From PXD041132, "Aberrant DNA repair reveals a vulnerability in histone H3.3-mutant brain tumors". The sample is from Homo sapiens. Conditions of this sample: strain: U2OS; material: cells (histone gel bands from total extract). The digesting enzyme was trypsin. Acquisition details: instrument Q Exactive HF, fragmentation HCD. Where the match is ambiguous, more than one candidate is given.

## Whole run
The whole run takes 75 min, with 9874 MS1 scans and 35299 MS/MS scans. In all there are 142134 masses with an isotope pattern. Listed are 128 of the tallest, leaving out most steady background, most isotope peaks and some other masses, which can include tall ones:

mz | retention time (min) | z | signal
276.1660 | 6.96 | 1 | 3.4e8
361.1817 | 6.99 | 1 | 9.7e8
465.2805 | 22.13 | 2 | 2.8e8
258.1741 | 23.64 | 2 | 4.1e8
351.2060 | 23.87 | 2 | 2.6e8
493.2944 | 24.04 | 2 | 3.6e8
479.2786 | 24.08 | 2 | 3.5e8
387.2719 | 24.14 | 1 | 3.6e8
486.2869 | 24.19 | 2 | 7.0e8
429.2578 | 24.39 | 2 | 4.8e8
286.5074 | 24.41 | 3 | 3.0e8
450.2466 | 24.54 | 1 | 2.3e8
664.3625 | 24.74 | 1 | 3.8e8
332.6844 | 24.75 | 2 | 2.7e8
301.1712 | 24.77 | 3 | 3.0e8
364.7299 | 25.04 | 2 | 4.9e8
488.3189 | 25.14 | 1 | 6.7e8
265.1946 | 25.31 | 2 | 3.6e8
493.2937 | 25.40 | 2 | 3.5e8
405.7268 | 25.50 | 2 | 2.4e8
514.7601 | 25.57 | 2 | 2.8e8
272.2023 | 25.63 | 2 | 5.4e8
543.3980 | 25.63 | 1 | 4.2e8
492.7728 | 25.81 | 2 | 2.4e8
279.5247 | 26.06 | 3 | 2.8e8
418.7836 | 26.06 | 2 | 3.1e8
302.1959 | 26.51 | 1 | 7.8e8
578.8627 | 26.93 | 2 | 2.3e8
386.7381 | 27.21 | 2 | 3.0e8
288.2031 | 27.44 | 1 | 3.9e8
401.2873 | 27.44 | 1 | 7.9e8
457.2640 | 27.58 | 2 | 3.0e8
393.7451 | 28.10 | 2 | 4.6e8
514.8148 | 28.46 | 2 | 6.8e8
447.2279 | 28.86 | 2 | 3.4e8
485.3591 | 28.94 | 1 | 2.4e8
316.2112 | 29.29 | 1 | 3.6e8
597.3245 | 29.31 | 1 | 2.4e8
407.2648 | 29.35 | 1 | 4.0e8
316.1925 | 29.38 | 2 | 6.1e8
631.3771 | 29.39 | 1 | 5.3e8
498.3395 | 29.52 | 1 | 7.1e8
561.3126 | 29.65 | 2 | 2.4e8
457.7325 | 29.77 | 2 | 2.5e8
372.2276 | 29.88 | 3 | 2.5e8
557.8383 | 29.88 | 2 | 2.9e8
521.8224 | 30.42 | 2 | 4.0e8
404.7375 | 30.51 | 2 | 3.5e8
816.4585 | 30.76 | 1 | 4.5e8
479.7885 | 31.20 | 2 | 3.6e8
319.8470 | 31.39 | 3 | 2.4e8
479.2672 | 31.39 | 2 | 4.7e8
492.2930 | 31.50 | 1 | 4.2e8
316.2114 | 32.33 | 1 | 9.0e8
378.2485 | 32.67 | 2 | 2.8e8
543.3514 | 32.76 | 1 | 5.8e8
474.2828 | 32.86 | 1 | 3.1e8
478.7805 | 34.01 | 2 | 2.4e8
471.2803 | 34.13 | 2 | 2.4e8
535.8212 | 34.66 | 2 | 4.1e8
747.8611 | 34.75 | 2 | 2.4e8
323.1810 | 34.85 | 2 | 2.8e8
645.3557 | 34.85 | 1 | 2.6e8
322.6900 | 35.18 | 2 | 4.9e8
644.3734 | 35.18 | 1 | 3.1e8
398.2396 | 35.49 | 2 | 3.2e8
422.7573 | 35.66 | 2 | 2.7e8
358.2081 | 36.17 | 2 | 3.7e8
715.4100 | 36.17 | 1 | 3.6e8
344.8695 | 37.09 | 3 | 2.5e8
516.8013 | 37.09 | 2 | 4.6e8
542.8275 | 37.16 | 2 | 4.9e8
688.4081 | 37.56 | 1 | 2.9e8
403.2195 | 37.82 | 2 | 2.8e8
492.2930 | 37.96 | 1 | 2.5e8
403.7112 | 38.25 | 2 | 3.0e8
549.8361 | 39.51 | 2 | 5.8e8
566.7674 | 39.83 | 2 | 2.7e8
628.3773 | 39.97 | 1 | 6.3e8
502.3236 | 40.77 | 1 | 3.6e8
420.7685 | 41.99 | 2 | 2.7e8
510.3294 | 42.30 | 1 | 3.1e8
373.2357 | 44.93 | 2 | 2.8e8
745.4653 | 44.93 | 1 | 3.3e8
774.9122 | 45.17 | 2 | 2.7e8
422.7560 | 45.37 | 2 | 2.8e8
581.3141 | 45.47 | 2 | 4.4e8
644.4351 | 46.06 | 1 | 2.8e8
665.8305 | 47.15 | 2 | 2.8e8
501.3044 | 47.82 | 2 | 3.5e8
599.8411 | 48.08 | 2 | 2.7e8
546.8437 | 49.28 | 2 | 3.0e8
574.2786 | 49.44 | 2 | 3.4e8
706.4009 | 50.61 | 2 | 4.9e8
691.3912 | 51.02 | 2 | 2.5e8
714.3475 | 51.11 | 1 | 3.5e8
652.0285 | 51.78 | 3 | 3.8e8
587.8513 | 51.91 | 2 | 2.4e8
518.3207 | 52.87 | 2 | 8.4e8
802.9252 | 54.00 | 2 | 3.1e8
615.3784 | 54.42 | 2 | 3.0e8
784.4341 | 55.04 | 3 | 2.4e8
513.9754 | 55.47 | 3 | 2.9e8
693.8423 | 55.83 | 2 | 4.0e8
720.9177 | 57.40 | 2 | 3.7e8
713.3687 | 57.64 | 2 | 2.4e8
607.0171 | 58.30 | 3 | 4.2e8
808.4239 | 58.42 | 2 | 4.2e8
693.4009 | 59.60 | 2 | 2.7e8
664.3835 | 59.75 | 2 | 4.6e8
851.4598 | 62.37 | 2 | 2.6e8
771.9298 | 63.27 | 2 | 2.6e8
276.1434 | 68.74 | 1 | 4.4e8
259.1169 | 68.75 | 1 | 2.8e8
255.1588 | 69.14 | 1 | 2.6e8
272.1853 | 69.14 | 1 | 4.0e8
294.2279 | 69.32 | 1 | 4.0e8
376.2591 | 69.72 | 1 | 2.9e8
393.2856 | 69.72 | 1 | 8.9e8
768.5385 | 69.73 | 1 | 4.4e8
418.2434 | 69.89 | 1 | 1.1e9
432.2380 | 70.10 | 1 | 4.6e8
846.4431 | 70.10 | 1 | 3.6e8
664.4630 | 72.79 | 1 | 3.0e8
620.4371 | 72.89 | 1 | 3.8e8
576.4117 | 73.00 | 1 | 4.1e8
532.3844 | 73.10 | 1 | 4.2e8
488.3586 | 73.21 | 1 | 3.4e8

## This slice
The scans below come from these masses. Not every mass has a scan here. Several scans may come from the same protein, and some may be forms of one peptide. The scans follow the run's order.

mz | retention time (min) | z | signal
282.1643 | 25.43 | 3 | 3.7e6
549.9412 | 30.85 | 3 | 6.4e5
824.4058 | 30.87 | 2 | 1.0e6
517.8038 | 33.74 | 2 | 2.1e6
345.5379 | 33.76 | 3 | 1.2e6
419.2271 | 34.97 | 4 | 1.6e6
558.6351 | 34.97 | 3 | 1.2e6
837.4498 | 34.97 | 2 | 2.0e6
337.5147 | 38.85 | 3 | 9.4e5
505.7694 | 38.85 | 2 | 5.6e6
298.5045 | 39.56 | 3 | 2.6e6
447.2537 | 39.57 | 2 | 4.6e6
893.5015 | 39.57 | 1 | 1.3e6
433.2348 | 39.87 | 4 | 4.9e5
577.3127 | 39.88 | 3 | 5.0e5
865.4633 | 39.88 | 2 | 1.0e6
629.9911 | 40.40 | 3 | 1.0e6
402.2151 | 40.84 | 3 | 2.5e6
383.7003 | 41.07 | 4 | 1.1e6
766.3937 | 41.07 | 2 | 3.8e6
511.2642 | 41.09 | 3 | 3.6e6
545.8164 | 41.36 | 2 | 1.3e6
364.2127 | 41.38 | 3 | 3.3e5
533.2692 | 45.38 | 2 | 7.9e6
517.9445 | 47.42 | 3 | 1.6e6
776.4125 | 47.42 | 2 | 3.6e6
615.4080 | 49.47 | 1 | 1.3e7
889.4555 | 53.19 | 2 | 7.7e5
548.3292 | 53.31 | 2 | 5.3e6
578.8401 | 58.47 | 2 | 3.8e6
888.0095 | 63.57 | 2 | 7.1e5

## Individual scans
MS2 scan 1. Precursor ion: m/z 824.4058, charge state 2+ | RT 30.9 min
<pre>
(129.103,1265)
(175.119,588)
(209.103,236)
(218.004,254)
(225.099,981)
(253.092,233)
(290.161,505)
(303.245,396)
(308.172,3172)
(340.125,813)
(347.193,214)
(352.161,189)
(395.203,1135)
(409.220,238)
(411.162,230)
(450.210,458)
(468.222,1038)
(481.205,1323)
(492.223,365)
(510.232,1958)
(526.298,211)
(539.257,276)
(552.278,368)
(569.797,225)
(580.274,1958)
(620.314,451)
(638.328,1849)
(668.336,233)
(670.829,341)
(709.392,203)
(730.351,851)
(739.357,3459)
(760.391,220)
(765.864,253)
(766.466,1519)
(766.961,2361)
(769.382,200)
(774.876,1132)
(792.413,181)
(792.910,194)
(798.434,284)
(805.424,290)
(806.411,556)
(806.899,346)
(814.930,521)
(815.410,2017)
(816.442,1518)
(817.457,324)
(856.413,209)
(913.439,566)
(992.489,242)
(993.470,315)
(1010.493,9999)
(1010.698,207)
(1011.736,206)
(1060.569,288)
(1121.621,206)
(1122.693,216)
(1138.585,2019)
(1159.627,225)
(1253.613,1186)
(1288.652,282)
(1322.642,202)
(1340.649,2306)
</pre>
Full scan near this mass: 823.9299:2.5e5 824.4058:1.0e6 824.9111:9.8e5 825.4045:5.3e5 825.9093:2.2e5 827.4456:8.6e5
Assignments: 175.12 y1 | 409.22 y3 | 668.34 y6 | 769.38 y7 | 856.41 y8 | 913.44 y9 | 1010.49 y10 | 1138.59 y11 | 569.80 y11 2+ | 1253.61 y12 | 1340.65 y13 | 670.83 y13 2+ | 739.36 y14 2+ | 774.88 y15 2+ | 308.17 b3 | 395.20 b4 | 510.23 b5 | 638.33 b6 | 992.49 y10-H2O | 993.47 y10-NH3 | 1322.64 y13-H2O | 730.35 y14-H2O 2+ | 765.86 y15-H2O 2+ | 290.16 b3-H2O | 492.22 b5-H2O | 815.41 precursor-H2O 2+ | 209.10 AH internal | 225.10 HS internal | 340.13 HSD internal | 411.16 AHSD internal | 468.22 HSDK internal
Hits:
1. VAHSDKPGSTSTASFR, probability 99%

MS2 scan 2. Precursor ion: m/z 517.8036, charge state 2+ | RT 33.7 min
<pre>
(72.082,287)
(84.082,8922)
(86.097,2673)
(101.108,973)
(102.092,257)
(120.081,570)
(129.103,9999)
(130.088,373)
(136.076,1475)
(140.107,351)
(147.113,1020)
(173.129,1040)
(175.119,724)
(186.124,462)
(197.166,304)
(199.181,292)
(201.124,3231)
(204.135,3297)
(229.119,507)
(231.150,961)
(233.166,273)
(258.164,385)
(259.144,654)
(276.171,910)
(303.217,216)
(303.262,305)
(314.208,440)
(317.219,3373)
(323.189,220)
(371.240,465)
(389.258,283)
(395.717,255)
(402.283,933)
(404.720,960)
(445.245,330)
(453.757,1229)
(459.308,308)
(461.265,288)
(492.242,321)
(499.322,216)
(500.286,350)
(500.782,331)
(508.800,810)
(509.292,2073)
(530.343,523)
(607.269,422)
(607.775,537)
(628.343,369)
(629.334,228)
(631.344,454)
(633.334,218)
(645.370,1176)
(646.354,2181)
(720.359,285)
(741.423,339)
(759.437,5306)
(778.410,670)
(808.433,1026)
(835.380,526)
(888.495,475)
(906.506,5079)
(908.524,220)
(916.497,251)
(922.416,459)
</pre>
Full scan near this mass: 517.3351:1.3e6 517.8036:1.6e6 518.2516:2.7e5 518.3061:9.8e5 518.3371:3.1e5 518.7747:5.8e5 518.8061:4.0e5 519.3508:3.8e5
Assignments: 147.11 y1 | 402.28 y3 | 646.35 y5 | 759.44 y6 | 906.51 y7 | 453.76 y7 2+ | 276.17 b2 | 389.26 b3 | 888.50 b7 | 129.10 y1-H2O | 130.09 y1-NH3 | 628.34 y5-H2O | 741.42 y6-H2O | 445.25 y7-NH3 2+ | 258.16 b2-H2O | 259.14 b2-NH3 | 500.29 b4-H2O | 101.11 a1 | 508.80 precursor-H2O 2+ | 509.29 precursor-NH3 2+ | 72.08 imm. V | 84.08 imm. K-NH3 | 86.10 imm. L/I | 120.08 imm. F
Hits:
1. KFIEDRVK, probability 99%
Looks chimeric with: LSDLDSETR (2+, m/z 518.25): 175.12 y1 | 201.12 b2 | 492.24 y4 | 607.27 y5 | 720.36 y6 | 835.38 y7 | 922.42 y8

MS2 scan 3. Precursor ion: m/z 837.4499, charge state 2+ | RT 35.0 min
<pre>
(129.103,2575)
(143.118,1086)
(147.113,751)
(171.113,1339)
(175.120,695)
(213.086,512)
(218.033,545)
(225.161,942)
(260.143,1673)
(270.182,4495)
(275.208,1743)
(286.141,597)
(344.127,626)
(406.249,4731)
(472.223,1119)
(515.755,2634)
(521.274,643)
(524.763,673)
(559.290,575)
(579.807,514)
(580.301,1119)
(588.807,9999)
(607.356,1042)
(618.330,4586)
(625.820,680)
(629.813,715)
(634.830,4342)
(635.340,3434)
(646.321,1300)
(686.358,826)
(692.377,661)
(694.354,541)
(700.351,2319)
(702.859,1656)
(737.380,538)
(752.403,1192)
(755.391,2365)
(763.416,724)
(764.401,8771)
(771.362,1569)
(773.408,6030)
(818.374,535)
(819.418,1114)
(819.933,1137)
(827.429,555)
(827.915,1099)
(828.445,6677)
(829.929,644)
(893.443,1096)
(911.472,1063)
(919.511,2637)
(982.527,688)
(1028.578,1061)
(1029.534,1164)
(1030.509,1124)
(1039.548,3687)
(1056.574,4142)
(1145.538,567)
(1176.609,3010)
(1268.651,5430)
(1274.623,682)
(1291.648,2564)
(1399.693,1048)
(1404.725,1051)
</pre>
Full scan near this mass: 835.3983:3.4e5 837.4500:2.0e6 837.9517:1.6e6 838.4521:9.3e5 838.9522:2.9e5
Assignments: 147.11 y1 | 275.21 y2 | 406.25 y3 | 521.27 y4 | 618.33 y5 | 755.39 y6 | 982.53 y8 | 1039.55 y9 | 1176.61 y10 | 588.81 y10 2+ | 1291.65 y11 | 646.32 y11 2+ | 1404.73 y12 | 702.86 y12 2+ | 752.40 y13 2+ | 171.11 b2 | 270.18 b3 | 692.38 b7 | 763.42 b8 | 919.51 b9 | 1056.57 b10 | 1268.65 b12 | 634.83 b12 2+ | 1399.69 b13 | 700.35 b13 2+ | 764.40 b14 2+ | 129.10 y1-H2O | 737.38 y6-H2O | 579.81 y10-H2O 2+ | 580.30 y10-NH3 2+ | 694.35 y12-NH3 2+ | 625.82 b12-H2O 2+ | 143.12 a2 | 1028.58 a10 | 828.45 precursor-H2O 2+ | 213.09 PD internal | 260.14 MK internal | 344.13 PDM internal | 472.22 PDMK internal
Hits:
1. GLVLDHGARHPDMKK, probability 99%

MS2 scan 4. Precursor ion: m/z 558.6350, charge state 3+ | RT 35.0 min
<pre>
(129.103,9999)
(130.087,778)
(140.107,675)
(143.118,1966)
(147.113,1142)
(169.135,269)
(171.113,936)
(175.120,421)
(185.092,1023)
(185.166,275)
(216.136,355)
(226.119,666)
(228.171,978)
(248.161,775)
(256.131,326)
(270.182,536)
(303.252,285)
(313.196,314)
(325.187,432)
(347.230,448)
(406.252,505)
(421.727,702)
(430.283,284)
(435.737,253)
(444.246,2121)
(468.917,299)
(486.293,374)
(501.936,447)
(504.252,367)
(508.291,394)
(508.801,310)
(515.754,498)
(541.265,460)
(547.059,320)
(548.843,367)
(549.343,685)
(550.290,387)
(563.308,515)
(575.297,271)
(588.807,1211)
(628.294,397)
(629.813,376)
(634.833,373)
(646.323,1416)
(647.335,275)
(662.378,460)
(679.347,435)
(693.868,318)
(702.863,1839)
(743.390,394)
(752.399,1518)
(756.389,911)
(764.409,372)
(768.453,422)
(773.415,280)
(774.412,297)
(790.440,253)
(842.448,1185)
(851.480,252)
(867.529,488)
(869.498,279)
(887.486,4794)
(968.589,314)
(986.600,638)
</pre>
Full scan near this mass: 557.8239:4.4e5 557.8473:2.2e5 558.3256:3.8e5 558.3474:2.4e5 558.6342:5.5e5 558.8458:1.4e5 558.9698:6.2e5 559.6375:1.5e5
The same neutral mass as scan 3, at another charge and at about the same time. Shared peaks include that scan's b12 2+, b14 2+, y1, y3, y10 2+, y11 2+, y12 2+ and y13 2+.
Assignments: 147.11 y1 | 406.25 y3 | 588.81 y10 2+ | 646.32 y11 2+ | 702.86 y12 2+ | 752.40 y13 2+ | 501.94 y13 3+ | 171.11 b2 | 270.18 b3 | 634.83 b12 2+ | 764.41 b14 2+ | 129.10 y1-H2O | 130.09 y1-NH3 | 504.25 y4-NH3 | 693.87 y12-H2O 2+ | 743.39 y13-H2O 2+ | 143.12 a2
Hits:
1. GLVLDHGARHPDMKK, probability 90%

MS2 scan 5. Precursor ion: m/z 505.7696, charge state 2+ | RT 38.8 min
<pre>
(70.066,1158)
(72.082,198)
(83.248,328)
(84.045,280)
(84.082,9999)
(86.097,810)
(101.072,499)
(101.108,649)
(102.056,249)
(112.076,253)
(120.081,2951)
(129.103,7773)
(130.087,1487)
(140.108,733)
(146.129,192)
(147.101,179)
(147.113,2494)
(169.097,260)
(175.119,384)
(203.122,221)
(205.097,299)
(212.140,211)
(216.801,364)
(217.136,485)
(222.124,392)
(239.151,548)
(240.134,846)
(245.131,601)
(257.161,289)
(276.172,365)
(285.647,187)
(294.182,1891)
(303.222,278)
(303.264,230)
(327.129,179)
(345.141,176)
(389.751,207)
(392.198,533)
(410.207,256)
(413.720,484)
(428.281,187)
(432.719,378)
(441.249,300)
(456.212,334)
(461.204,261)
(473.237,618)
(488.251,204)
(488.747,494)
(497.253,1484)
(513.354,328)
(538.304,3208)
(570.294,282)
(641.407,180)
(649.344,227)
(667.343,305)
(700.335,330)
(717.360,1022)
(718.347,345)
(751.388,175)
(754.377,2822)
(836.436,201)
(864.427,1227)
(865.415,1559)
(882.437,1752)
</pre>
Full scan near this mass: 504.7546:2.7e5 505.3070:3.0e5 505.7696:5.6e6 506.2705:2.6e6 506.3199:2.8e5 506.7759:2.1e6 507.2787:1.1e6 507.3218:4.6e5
Assignments: 147.11 y1 | 294.18 y2 | 441.25 y3 | 538.30 y4 | 667.34 y5 | 754.38 y6 | 882.44 y7 | 257.16 b2 | 473.24 b4 | 570.29 b5 | 285.65 b5 2+ | 717.36 b6 | 864.43 b7 | 432.72 b7 2+ | 129.10 y1-H2O | 130.09 y1-NH3 | 276.17 y2-H2O | 649.34 y5-H2O | 865.42 y7-NH3 | 239.15 b2-H2O | 240.13 b2-NH3 | 456.21 b4-NH3 | 700.34 b6-NH3 | 101.11 a1 | 836.44 a7 | 497.25 precursor-NH3 2+ | 217.14 PF-CO internal | 245.13 PF internal | 327.13 QSE-H2O internal | 345.14 QSE internal | 392.20 PFF internal | 461.20 SEPF internal | 70.07 imm. P | 84.05 imm. E-H2O | 84.08 imm. K-NH3 | 101.07 imm. Q | 102.06 imm. E | 120.08 imm. F
Hits:
1. KQSEPFFK, probability 99%

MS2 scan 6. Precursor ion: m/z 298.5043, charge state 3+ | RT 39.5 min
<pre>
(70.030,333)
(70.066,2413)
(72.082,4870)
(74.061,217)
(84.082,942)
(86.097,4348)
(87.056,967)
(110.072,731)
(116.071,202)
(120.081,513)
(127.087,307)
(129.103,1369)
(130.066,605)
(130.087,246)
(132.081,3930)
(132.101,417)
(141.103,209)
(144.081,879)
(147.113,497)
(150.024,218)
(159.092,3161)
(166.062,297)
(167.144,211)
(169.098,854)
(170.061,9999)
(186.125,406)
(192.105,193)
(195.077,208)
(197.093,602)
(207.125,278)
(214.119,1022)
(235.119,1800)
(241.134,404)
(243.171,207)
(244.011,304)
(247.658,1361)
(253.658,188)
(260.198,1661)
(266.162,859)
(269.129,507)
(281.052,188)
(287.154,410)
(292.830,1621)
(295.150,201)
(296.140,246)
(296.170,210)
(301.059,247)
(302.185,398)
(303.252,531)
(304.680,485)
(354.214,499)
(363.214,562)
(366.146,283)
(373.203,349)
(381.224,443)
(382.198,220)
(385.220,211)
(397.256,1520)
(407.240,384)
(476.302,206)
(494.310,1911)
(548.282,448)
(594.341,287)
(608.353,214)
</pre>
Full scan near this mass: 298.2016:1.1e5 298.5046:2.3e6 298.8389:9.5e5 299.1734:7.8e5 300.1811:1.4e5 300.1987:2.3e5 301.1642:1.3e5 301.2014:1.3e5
Assignments: 132.10 y1 | 260.20 y2 | 397.26 y3 | 494.31 y4 | 247.66 y4 2+ | 608.35 y5 | 304.68 y5 2+ | 354.21 y6 2+ | 243.17 y2-NH3 | 476.30 y4-H2O | 296.17 y5-NH3 2+ | 292.83 precursor-NH3 3+ | 186.13 VN-CO internal | 207.13 PH-CO internal | 214.12 VN internal | 235.12 PH internal | 266.16 HK internal | 363.21 PHK internal | 70.07 imm. P | 72.08 imm. V | 84.08 imm. K-NH3 | 86.10 imm. L/I | 87.06 imm. N | 110.07 imm. H | 159.09 imm. W
Hits:
1. WVNPHKL, probability 99%

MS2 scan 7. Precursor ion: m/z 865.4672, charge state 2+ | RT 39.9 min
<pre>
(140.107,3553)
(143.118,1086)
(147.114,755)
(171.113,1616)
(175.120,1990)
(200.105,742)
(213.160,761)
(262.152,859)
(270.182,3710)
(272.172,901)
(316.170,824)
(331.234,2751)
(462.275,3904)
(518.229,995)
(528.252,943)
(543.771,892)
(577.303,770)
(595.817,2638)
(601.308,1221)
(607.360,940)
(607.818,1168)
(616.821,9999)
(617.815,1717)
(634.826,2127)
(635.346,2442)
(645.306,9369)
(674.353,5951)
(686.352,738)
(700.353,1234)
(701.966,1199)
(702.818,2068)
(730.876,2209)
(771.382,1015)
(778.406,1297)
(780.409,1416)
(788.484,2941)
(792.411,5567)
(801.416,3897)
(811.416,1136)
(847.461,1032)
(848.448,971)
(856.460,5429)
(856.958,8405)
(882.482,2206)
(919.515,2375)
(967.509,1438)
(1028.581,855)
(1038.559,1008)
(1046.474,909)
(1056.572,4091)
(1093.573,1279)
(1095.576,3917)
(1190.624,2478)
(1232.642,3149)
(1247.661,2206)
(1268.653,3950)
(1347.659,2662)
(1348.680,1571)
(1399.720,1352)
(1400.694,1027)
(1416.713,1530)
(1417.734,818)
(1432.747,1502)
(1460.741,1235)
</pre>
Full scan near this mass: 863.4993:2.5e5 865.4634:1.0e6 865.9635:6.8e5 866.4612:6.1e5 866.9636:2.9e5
Compared with scan 3, this peptide measures about 56.03 Da heavier. The peaks in common include that scan's b2, b3, b9, b10, b12, b12 2+, b13 2+ and y1. Moved by the same mass, divided by the ion's charge: scan 3's b14 2+ to 792.41, y2 to 331.23, y3 to 462.28, y4 to 577.30, y5 to 674.35.
Assignments: 147.11 y1 | 331.23 y2 | 462.28 y3 | 577.30 y4 | 674.35 y5 | 811.42 y6 | 967.51 y7 | 1038.56 y8 | 1095.58 y9 | 1232.64 y10 | 616.82 y10 2+ | 1347.66 y11 | 1460.74 y12 | 730.88 y12 2+ | 780.41 y13 2+ | 171.11 b2 | 270.18 b3 | 635.35 b6 | 919.52 b9 | 1056.57 b10 | 1268.65 b12 | 634.83 b12 2+ | 700.35 b13 2+ | 792.41 b14 2+ | 607.82 y10-H2O 2+ | 143.12 a2 | 607.36 a6 | 1028.58 a10 | 856.46 precursor-H2O 2+ | 856.96 precursor-NH3 2+ | 213.16 LV internal | 316.17 MK(prop) internal | 528.25 PDMK(prop) internal
Hits:
1. GLVLDHGARHPDMK(prop)K, probability 90%

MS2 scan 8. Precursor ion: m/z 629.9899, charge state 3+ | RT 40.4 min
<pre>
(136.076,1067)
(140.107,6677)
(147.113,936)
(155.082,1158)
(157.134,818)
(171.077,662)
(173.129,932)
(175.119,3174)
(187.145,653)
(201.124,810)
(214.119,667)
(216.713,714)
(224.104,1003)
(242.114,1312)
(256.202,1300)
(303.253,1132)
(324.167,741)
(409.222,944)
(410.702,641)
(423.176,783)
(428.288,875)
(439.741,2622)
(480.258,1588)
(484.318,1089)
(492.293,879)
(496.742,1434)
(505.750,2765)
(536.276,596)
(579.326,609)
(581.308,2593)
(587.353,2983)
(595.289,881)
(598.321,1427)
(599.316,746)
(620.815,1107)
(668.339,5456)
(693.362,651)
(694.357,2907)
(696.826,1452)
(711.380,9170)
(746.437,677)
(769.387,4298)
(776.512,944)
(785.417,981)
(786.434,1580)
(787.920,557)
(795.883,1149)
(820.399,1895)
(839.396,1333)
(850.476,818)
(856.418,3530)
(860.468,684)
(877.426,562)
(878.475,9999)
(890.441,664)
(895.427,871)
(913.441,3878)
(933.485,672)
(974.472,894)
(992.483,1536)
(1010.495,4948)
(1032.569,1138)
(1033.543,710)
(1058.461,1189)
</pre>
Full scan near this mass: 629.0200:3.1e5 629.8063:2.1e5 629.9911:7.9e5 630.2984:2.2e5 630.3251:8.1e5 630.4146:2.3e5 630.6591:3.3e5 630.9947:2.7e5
Relative to scan 1, the neutral mass is about 240.15 Da heavier. Shared peaks include that scan's y1, y3, y6, y7, y8, y9 and y10. Shifted by that mass: that scan's b6 to 878.48 (b7 here).
Assignments: 175.12 y1 | 409.22 y3 | 480.26 y4 | 581.31 y5 | 668.34 y6 | 769.39 y7 | 856.42 y8 | 913.44 y9 | 1010.50 y10 | 505.75 y10 2+ | 492.29 b4 | 579.33 b5 | 694.36 b6 | 878.48 b7 | 439.74 b7 2+ | 839.40 y8-NH3 | 895.43 y9-H2O | 992.48 y10-H2O | 496.74 y10-H2O 2+ | 860.47 b7-H2O | 157.13 a1 | 256.20 a2 | 850.48 a7 | 155.08 PG internal | 224.10 PGS-H2O internal | 242.11 PGS internal
Hits:
1. K(prop)VAHSDK(prop)PGSTSTASFR, probability 80%
2. (prop)-KVAHSDK(prop)PGSTSTASFR, probability 10%
Same sequence; the site is what is uncertain.

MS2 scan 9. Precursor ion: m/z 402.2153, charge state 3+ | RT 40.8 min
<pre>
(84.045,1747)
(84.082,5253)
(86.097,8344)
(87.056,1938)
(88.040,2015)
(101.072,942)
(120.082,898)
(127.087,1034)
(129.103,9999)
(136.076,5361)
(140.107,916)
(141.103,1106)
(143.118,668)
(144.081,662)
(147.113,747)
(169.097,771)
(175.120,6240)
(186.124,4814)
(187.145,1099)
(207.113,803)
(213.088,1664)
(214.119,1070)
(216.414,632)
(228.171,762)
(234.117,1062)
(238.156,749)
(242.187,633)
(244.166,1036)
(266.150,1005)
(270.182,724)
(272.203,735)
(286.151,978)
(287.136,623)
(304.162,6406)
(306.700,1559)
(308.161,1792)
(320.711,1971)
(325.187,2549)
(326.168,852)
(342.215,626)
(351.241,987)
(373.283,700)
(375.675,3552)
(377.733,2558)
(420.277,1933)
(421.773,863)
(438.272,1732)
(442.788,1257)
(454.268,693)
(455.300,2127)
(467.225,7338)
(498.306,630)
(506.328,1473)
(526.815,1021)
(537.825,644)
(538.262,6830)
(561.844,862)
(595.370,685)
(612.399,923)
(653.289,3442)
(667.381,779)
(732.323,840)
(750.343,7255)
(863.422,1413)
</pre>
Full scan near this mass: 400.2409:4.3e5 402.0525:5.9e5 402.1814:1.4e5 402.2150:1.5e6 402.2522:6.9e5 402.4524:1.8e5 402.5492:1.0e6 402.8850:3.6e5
Assignments: 175.12 y1 | 304.16 y2 | 467.23 y3 | 234.12 y3 2+ | 538.26 y4 | 653.29 y5 | 750.34 y6 | 375.68 y6 2+ | 863.42 y7 | 214.12 b2 | 342.22 b3 | 455.30 b4 | 667.38 b6 | 286.15 y2-H2O | 287.14 y2-NH3 | 325.19 b3-NH3 | 438.27 b4-NH3 | 87.06 a1 | 186.12 a2 | 213.09 PD internal | 228.17 VK internal | 242.19 KL internal | 454.27 KLPD internal | 84.05 imm. E-H2O | 84.08 imm. K-NH3 | 86.10 imm. L/I | 88.04 imm. D | 136.08 imm. Y
Hits:
1. NVKLPDAYER, probability 99%

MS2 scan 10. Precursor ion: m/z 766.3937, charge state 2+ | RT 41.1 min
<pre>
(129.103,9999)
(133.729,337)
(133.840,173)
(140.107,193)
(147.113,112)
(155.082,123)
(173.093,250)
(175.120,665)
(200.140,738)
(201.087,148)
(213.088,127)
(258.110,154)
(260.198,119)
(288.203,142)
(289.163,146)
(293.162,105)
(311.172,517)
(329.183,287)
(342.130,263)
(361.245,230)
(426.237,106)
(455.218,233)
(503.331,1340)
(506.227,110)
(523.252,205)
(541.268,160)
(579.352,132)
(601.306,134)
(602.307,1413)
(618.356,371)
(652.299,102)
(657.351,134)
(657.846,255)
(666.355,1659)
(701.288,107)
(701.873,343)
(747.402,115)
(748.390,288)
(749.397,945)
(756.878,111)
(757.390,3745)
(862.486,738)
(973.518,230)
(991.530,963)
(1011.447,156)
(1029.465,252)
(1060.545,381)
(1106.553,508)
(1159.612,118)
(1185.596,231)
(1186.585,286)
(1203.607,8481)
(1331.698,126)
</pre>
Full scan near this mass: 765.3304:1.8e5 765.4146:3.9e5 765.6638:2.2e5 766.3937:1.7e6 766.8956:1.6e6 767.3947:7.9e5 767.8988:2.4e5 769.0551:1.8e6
Assignments: 175.12 y1 | 288.20 y2 | 503.33 y4 | 618.36 y5 | 749.40 y6 | 862.49 y7 | 991.53 y8 | 1106.55 y9 | 1203.61 y10 | 602.31 y10 2+ | 1331.70 y11 | 666.36 y11 2+ | 701.87 y12 2+ | 201.09 b2 | 329.18 b3 | 426.24 b4 | 541.27 b5 | 1029.47 b9 | 973.52 y8-H2O | 1185.60 y10-H2O | 1186.59 y10-NH3 | 657.35 y11-H2O 2+ | 657.85 y11-NH3 2+ | 311.17 b3-H2O | 523.25 b5-H2O | 652.30 b6-H2O | 1011.45 b9-H2O | 506.23 b9-H2O 2+ | 173.09 a2 | 757.39 precursor-H2O 2+ | 200.14 AK internal | 213.09 PD internal | 342.13 PDE internal | 455.22 PDEL internal | 701.29 PDELMD internal
Hits:
1. EAKPDELMDSKLR, probability 99%

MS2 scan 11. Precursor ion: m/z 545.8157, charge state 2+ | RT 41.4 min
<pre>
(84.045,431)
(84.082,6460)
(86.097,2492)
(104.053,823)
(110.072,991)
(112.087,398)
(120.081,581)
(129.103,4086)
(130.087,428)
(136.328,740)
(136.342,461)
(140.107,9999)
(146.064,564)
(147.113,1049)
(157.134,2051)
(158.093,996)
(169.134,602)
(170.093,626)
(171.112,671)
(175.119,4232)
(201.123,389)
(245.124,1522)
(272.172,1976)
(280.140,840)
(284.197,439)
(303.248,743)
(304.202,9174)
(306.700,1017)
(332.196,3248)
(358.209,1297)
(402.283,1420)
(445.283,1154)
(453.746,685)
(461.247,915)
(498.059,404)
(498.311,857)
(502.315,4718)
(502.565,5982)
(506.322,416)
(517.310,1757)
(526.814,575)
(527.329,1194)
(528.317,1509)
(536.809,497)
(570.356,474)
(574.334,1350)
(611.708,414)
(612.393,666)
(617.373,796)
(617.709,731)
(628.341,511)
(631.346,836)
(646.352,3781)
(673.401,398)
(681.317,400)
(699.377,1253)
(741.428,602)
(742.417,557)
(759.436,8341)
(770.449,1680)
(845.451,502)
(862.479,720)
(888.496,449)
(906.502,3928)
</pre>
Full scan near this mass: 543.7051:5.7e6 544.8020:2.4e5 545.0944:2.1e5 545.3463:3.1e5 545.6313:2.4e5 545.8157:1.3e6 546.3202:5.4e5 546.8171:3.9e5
Relative to scan 2, this peptide measures about 56.02 Da heavier. Recurring here: that scan's y1, y3, y5, y6 and y7. Shifted by that mass: scan 2's b2 to 332.20, b3 to 445.28.
Assignments: 147.11 y1 | 402.28 y3 | 517.31 y4 | 646.35 y5 | 759.44 y6 | 906.50 y7 | 332.20 b2 | 445.28 b3 | 845.45 b6 | 129.10 y1-H2O | 130.09 y1-NH3 | 628.34 y5-H2O | 741.43 y6-H2O | 888.50 y7-H2O | 157.13 a1 | 304.20 a2 | 536.81 precursor-H2O 2+ | 84.05 imm. E-H2O | 84.08 imm. K-NH3 | 86.10 imm. L/I | 112.09 imm. R-NH3 | 120.08 imm. F
Hits:
1. K(prop)FIEDRVK, probability 85%

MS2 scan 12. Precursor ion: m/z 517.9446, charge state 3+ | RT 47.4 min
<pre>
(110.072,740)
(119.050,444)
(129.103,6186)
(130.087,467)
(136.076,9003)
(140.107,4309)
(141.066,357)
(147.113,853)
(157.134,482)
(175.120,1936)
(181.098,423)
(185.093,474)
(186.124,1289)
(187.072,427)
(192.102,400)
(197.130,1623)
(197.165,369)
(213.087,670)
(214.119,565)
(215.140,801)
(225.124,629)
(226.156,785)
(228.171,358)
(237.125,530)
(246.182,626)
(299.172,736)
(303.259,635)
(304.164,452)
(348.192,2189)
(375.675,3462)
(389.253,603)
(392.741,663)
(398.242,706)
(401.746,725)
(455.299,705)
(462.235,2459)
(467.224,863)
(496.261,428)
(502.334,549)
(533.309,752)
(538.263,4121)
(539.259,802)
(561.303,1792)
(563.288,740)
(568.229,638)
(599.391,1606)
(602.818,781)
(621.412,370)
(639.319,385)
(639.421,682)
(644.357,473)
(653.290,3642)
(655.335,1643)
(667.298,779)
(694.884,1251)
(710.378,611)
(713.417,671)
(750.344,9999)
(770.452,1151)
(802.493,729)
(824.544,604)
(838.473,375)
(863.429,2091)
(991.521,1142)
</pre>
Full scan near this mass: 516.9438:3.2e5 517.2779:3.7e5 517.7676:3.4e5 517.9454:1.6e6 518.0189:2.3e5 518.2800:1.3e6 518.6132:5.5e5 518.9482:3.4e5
Against scan 9, the neutral mass is about 347.19 Da heavier. The peaks in common include that scan's y1, y2, y3, y4, y5, y6, y6 2+ and y7. Moved by the same mass: scan 9's b2 to 561.30 (b4 here), b4 to 802.49 (b6 here).
Assignments: 175.12 y1 | 304.16 y2 | 467.22 y3 | 538.26 y4 | 653.29 y5 | 750.34 y6 | 375.68 y6 2+ | 863.43 y7 | 991.52 y8 | 496.26 y8 2+ | 602.82 y10 2+ | 694.88 y11 2+ | 348.19 b2 | 462.24 b3 | 561.30 b4 | 802.49 b6 | 401.75 b6 2+ | 392.74 b6-H2O 2+ | 533.31 a4 | 185.09 PD-CO internal | 186.12 NV-CO internal | 187.07 DA internal | 213.09 PD internal | 214.12 NV internal | 228.17 VK internal | 299.17 K(prop)N internal | 398.24 K(prop)NV internal | 455.30 NVKL internal | 136.08 imm. Y
Hits:
1. YK(prop)NVKLPDAYER, probability 90%

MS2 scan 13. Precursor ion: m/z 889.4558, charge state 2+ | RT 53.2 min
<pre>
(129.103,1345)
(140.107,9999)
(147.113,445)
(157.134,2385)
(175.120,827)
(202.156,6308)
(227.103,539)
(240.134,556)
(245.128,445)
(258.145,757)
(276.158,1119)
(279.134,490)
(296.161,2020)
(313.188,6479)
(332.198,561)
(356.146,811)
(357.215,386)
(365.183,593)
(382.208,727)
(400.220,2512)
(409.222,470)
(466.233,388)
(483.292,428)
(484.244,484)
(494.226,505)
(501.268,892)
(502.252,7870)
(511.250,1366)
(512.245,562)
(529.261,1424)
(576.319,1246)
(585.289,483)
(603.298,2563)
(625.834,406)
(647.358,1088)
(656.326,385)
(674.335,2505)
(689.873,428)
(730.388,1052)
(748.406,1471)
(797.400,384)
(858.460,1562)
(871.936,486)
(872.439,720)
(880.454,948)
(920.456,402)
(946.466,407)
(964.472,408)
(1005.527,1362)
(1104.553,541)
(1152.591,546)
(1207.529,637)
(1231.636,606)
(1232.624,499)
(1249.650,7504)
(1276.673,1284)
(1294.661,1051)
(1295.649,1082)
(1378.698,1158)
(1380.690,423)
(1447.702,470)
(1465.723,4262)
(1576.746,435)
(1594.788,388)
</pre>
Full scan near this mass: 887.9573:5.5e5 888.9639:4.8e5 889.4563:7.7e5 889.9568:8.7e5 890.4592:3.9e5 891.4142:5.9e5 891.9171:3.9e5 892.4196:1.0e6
Assignments: 147.11 y1 | 276.16 y2 | 502.25 y4 | 603.30 y5 | 674.34 y6 | 858.46 y7 | 1005.53 y8 | 1152.59 y9 | 1249.65 y10 | 1378.70 y11 | 1465.72 y12 | 797.40 y13 2+ | 313.19 b2 | 400.22 b3 | 529.26 b4 | 920.46 b7 | 1276.67 b10 | 129.10 y1-H2O | 258.15 y2-H2O | 484.24 y4-H2O | 585.29 y5-H2O | 656.33 y6-H2O | 1231.64 y10-H2O | 1232.62 y10-NH3 | 1447.70 y12-H2O | 1576.75 y13-NH3 | 296.16 b2-NH3 | 382.21 b3-H2O | 511.25 b4-H2O | 157.13 a1 | 501.27 a4 | 880.45 precursor-H2O 2+ | 227.10 EP internal | 245.13 PF internal | 332.20 FK(prop) internal | 356.15 PEE internal | 357.22 K(prop)AT internal | 576.32 PFFK(prop) internal | 647.36 PFFK(prop)A internal | 748.41 PFFK(prop)AT internal
Hits:
1. K(prop)QSEPFFK(prop)ATPEEK, probability 90%

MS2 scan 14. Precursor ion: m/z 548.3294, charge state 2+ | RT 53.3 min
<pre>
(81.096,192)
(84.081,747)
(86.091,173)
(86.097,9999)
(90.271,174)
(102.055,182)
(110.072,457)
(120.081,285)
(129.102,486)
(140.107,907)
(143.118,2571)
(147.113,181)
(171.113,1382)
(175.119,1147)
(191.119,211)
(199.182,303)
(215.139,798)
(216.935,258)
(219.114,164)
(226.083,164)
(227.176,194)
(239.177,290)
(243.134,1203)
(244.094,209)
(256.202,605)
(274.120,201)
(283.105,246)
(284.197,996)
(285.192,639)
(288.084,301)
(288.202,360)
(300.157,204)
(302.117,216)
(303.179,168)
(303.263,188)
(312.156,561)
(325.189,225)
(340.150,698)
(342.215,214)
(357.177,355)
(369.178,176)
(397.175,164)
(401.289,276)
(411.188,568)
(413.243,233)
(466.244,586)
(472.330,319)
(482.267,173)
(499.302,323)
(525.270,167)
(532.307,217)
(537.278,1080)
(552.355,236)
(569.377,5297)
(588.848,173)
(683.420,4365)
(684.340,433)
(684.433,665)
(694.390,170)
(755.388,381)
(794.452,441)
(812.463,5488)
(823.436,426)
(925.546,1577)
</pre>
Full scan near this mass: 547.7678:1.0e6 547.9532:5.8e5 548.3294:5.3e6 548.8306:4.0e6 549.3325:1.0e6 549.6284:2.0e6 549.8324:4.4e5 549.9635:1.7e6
Assignments: 175.12 y1 | 288.20 y2 | 401.29 y3 | 569.38 y5 | 285.19 y5 2+ | 683.42 y6 | 342.22 y6 2+ | 812.46 y7 | 925.55 y8 | 171.11 b2 | 284.20 b3 | 413.24 b4 | 552.36 y5-NH3 | 794.45 y7-H2O | 143.12 a2 | 256.20 a3 | 199.18 LI-CO internal | 215.14 IE-CO internal | 226.08 EN-H2O internal | 227.18 LI internal | 243.13 IE internal | 244.09 EN internal | 357.18 IEN internal | 86.10 imm. L/I | 102.06 imm. E
Hits:
1. GLIENPALLR, probability 99%

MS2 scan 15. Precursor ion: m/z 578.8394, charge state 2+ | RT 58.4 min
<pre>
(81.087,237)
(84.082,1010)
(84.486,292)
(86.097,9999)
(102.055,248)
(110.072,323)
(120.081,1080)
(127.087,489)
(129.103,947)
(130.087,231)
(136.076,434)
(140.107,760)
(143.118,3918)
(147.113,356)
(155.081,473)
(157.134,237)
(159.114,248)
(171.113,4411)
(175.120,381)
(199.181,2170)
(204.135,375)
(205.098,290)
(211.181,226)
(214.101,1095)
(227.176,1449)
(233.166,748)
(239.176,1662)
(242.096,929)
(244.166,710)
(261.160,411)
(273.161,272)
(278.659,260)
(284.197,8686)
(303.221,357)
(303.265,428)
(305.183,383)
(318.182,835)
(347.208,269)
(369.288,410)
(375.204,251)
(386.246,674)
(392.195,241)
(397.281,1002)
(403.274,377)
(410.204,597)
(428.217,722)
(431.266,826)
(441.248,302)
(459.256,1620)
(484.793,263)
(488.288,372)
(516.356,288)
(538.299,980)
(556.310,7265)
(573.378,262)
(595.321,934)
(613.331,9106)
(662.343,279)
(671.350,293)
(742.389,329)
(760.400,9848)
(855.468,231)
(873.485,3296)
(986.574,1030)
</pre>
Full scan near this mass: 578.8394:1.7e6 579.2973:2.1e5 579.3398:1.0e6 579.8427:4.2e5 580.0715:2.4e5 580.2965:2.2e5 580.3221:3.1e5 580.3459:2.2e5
Assignments: 147.11 y1 | 204.14 y2 | 305.18 y3 | 459.26 y5 | 556.31 y6 | 278.66 y6 2+ | 613.33 y7 | 760.40 y8 | 873.49 y9 | 986.57 y10 | 171.11 b2 | 284.20 b3 | 397.28 b4 | 129.10 y1-H2O | 130.09 y1-NH3 | 441.25 y5-H2O | 538.30 y6-H2O | 595.32 y7-H2O | 742.39 y8-H2O | 855.47 y9-H2O | 143.12 a2 | 369.29 a4 | 127.09 GP-CO internal | 155.08 GP internal | 199.18 IL-CO internal | 205.10 FG internal | 227.18 IL internal | 233.17 LF-CO internal | 261.16 LF internal | 318.18 LFG internal | 410.20 PPGTG internal | 431.27 LLFG internal | 84.08 imm. K-NH3 | 86.10 imm. L/I | 120.08 imm. F
Hits:
1. GILLFGPPGTGK, probability 99%

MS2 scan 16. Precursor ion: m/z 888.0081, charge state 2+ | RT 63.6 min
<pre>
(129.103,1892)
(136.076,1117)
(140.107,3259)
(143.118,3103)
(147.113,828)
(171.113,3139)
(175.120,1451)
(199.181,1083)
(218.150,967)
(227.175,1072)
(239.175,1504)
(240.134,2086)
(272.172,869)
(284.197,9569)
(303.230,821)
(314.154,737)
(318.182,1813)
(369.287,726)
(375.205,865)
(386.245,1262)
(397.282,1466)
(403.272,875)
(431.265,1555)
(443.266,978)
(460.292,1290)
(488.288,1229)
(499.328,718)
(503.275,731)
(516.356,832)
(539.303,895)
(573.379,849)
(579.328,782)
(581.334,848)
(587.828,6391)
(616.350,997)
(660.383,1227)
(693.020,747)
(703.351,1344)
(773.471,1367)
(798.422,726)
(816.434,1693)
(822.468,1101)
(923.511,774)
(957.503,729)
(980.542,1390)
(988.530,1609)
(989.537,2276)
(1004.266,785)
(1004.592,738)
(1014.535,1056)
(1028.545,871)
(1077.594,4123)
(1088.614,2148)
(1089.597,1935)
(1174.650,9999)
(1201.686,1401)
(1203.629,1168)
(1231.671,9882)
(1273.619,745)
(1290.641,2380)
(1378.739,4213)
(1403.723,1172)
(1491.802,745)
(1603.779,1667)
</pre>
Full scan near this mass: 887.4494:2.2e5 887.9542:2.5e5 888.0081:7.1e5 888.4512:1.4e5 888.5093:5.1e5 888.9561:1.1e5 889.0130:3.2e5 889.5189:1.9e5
Against scan 15, this peptide measures about 618.34 Da heavier. Shared peaks include that scan's b2, b3, b4 and y1. Moved by the same mass, divided by the ion's charge: that scan's y2 to 822.47 (y7 here), y5 to 1077.59 (y10 here), y6 to 1174.65 (y11 here), y6 2+ to 587.83 (y11 2+ here), y7 to 1231.67 (y12 here).
Assignments: 147.11 y1 | 218.15 y2 | 581.33 y5 | 822.47 y7 | 980.54 y9 | 1077.59 y10 | 539.30 y10 2+ | 1174.65 y11 | 587.83 y11 2+ | 1231.67 y12 | 1378.74 y13 | 171.11 b2 | 284.20 b3 | 397.28 b4 | 129.10 y1-H2O | 143.12 a2 | 369.29 a4 | 199.18 IL-CO internal | 227.18 IL internal | 318.18 LFG internal | 431.27 LLFG internal | 136.08 imm. Y
Hits:
1. GILLFGPPGTGK(prop)SYLAK, probability 90%

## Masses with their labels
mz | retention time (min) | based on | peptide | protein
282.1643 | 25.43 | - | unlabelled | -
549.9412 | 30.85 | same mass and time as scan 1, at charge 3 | VAHSDKPGSTSTASFR | VAPA
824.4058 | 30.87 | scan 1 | VAHSDKPGSTSTASFR | VAPA
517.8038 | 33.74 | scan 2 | KFIEDRVK | CCT6A
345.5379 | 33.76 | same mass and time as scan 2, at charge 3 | KFIEDRVK | CCT6A
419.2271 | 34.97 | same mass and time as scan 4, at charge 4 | GLVLDHGARHPDMKK | CCT6A (or a close relative)
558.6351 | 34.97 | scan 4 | GLVLDHGARHPDMKK | CCT6A (or a close relative)
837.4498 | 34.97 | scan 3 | GLVLDHGARHPDMKK | CCT6A (or a close relative)
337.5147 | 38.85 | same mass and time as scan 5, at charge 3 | KQSEPFFK | G6PD
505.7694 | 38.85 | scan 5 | KQSEPFFK | G6PD
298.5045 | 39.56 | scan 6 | WVNPHKL | G6PD
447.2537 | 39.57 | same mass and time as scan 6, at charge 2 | WVNPHKL | G6PD
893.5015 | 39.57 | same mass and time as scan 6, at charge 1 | WVNPHKL | G6PD
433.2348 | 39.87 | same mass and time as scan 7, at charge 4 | GLVLDHGARHPDMK(prop)K | CCT6A (or a close relative)
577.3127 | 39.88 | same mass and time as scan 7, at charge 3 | GLVLDHGARHPDMK(prop)K | CCT6A (or a close relative)
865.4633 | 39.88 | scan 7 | GLVLDHGARHPDMK(prop)K | CCT6A (or a close relative)
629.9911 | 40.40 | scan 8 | K(prop)VAHSDK(prop)PGSTSTASFR (site uncertain) | VAPA
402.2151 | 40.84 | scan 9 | NVKLPDAYER | G6PD
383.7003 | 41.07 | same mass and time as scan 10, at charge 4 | EAKPDELMDSKLR | VAPA
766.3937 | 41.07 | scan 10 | EAKPDELMDSKLR | VAPA
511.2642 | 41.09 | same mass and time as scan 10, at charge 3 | EAKPDELMDSKLR | VAPA
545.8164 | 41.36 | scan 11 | K(prop)FIEDRVK | CCT6A
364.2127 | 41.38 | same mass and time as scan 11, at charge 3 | K(prop)FIEDRVK | CCT6A
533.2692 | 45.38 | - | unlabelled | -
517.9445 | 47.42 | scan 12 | YK(prop)NVKLPDAYER | G6PD
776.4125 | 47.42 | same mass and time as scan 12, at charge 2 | YK(prop)NVKLPDAYER | G6PD
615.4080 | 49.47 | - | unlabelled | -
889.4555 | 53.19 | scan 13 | K(prop)QSEPFFK(prop)ATPEEK | G6PD
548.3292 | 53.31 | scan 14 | GLIENPALLR | NDUFB4
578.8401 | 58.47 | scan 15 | GILLFGPPGTGK | VPS4A (or a close relative)
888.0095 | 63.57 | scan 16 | GILLFGPPGTGK(prop)SYLAK | VPS4A (or a close relative)

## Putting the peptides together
- Scans 1, 8 and 10: 3 peptides of Vesicle-associated membrane protein-associated protein A (VAPA, Q9P0L0). These scans cover residues 115-127 and 205-221 of its 249 residues.
- Scans 2, 3, 4, 7 and 11: 2 peptides of T-complex protein 1 subunit zeta (CCT6A, P40227). These scans cover residues 209-223 and 265-272 of its 531 residues. 1 of the peptides could also come from a close relative.
- Scans 5, 6, 9, 12 and 13: 5 peptides of Glucose-6-phosphate 1-dehydrogenase (G6PD, P11413). These scans cover residues 82-95, 428-439 and 509-515 of its 515 residues.
- Scans 15 and 16: 2 peptides of Vacuolar protein sorting-associated protein 4A (VPS4A, Q9UN37). These scans cover residues 162-178 of its 437 residues. Each could also come from a close relative.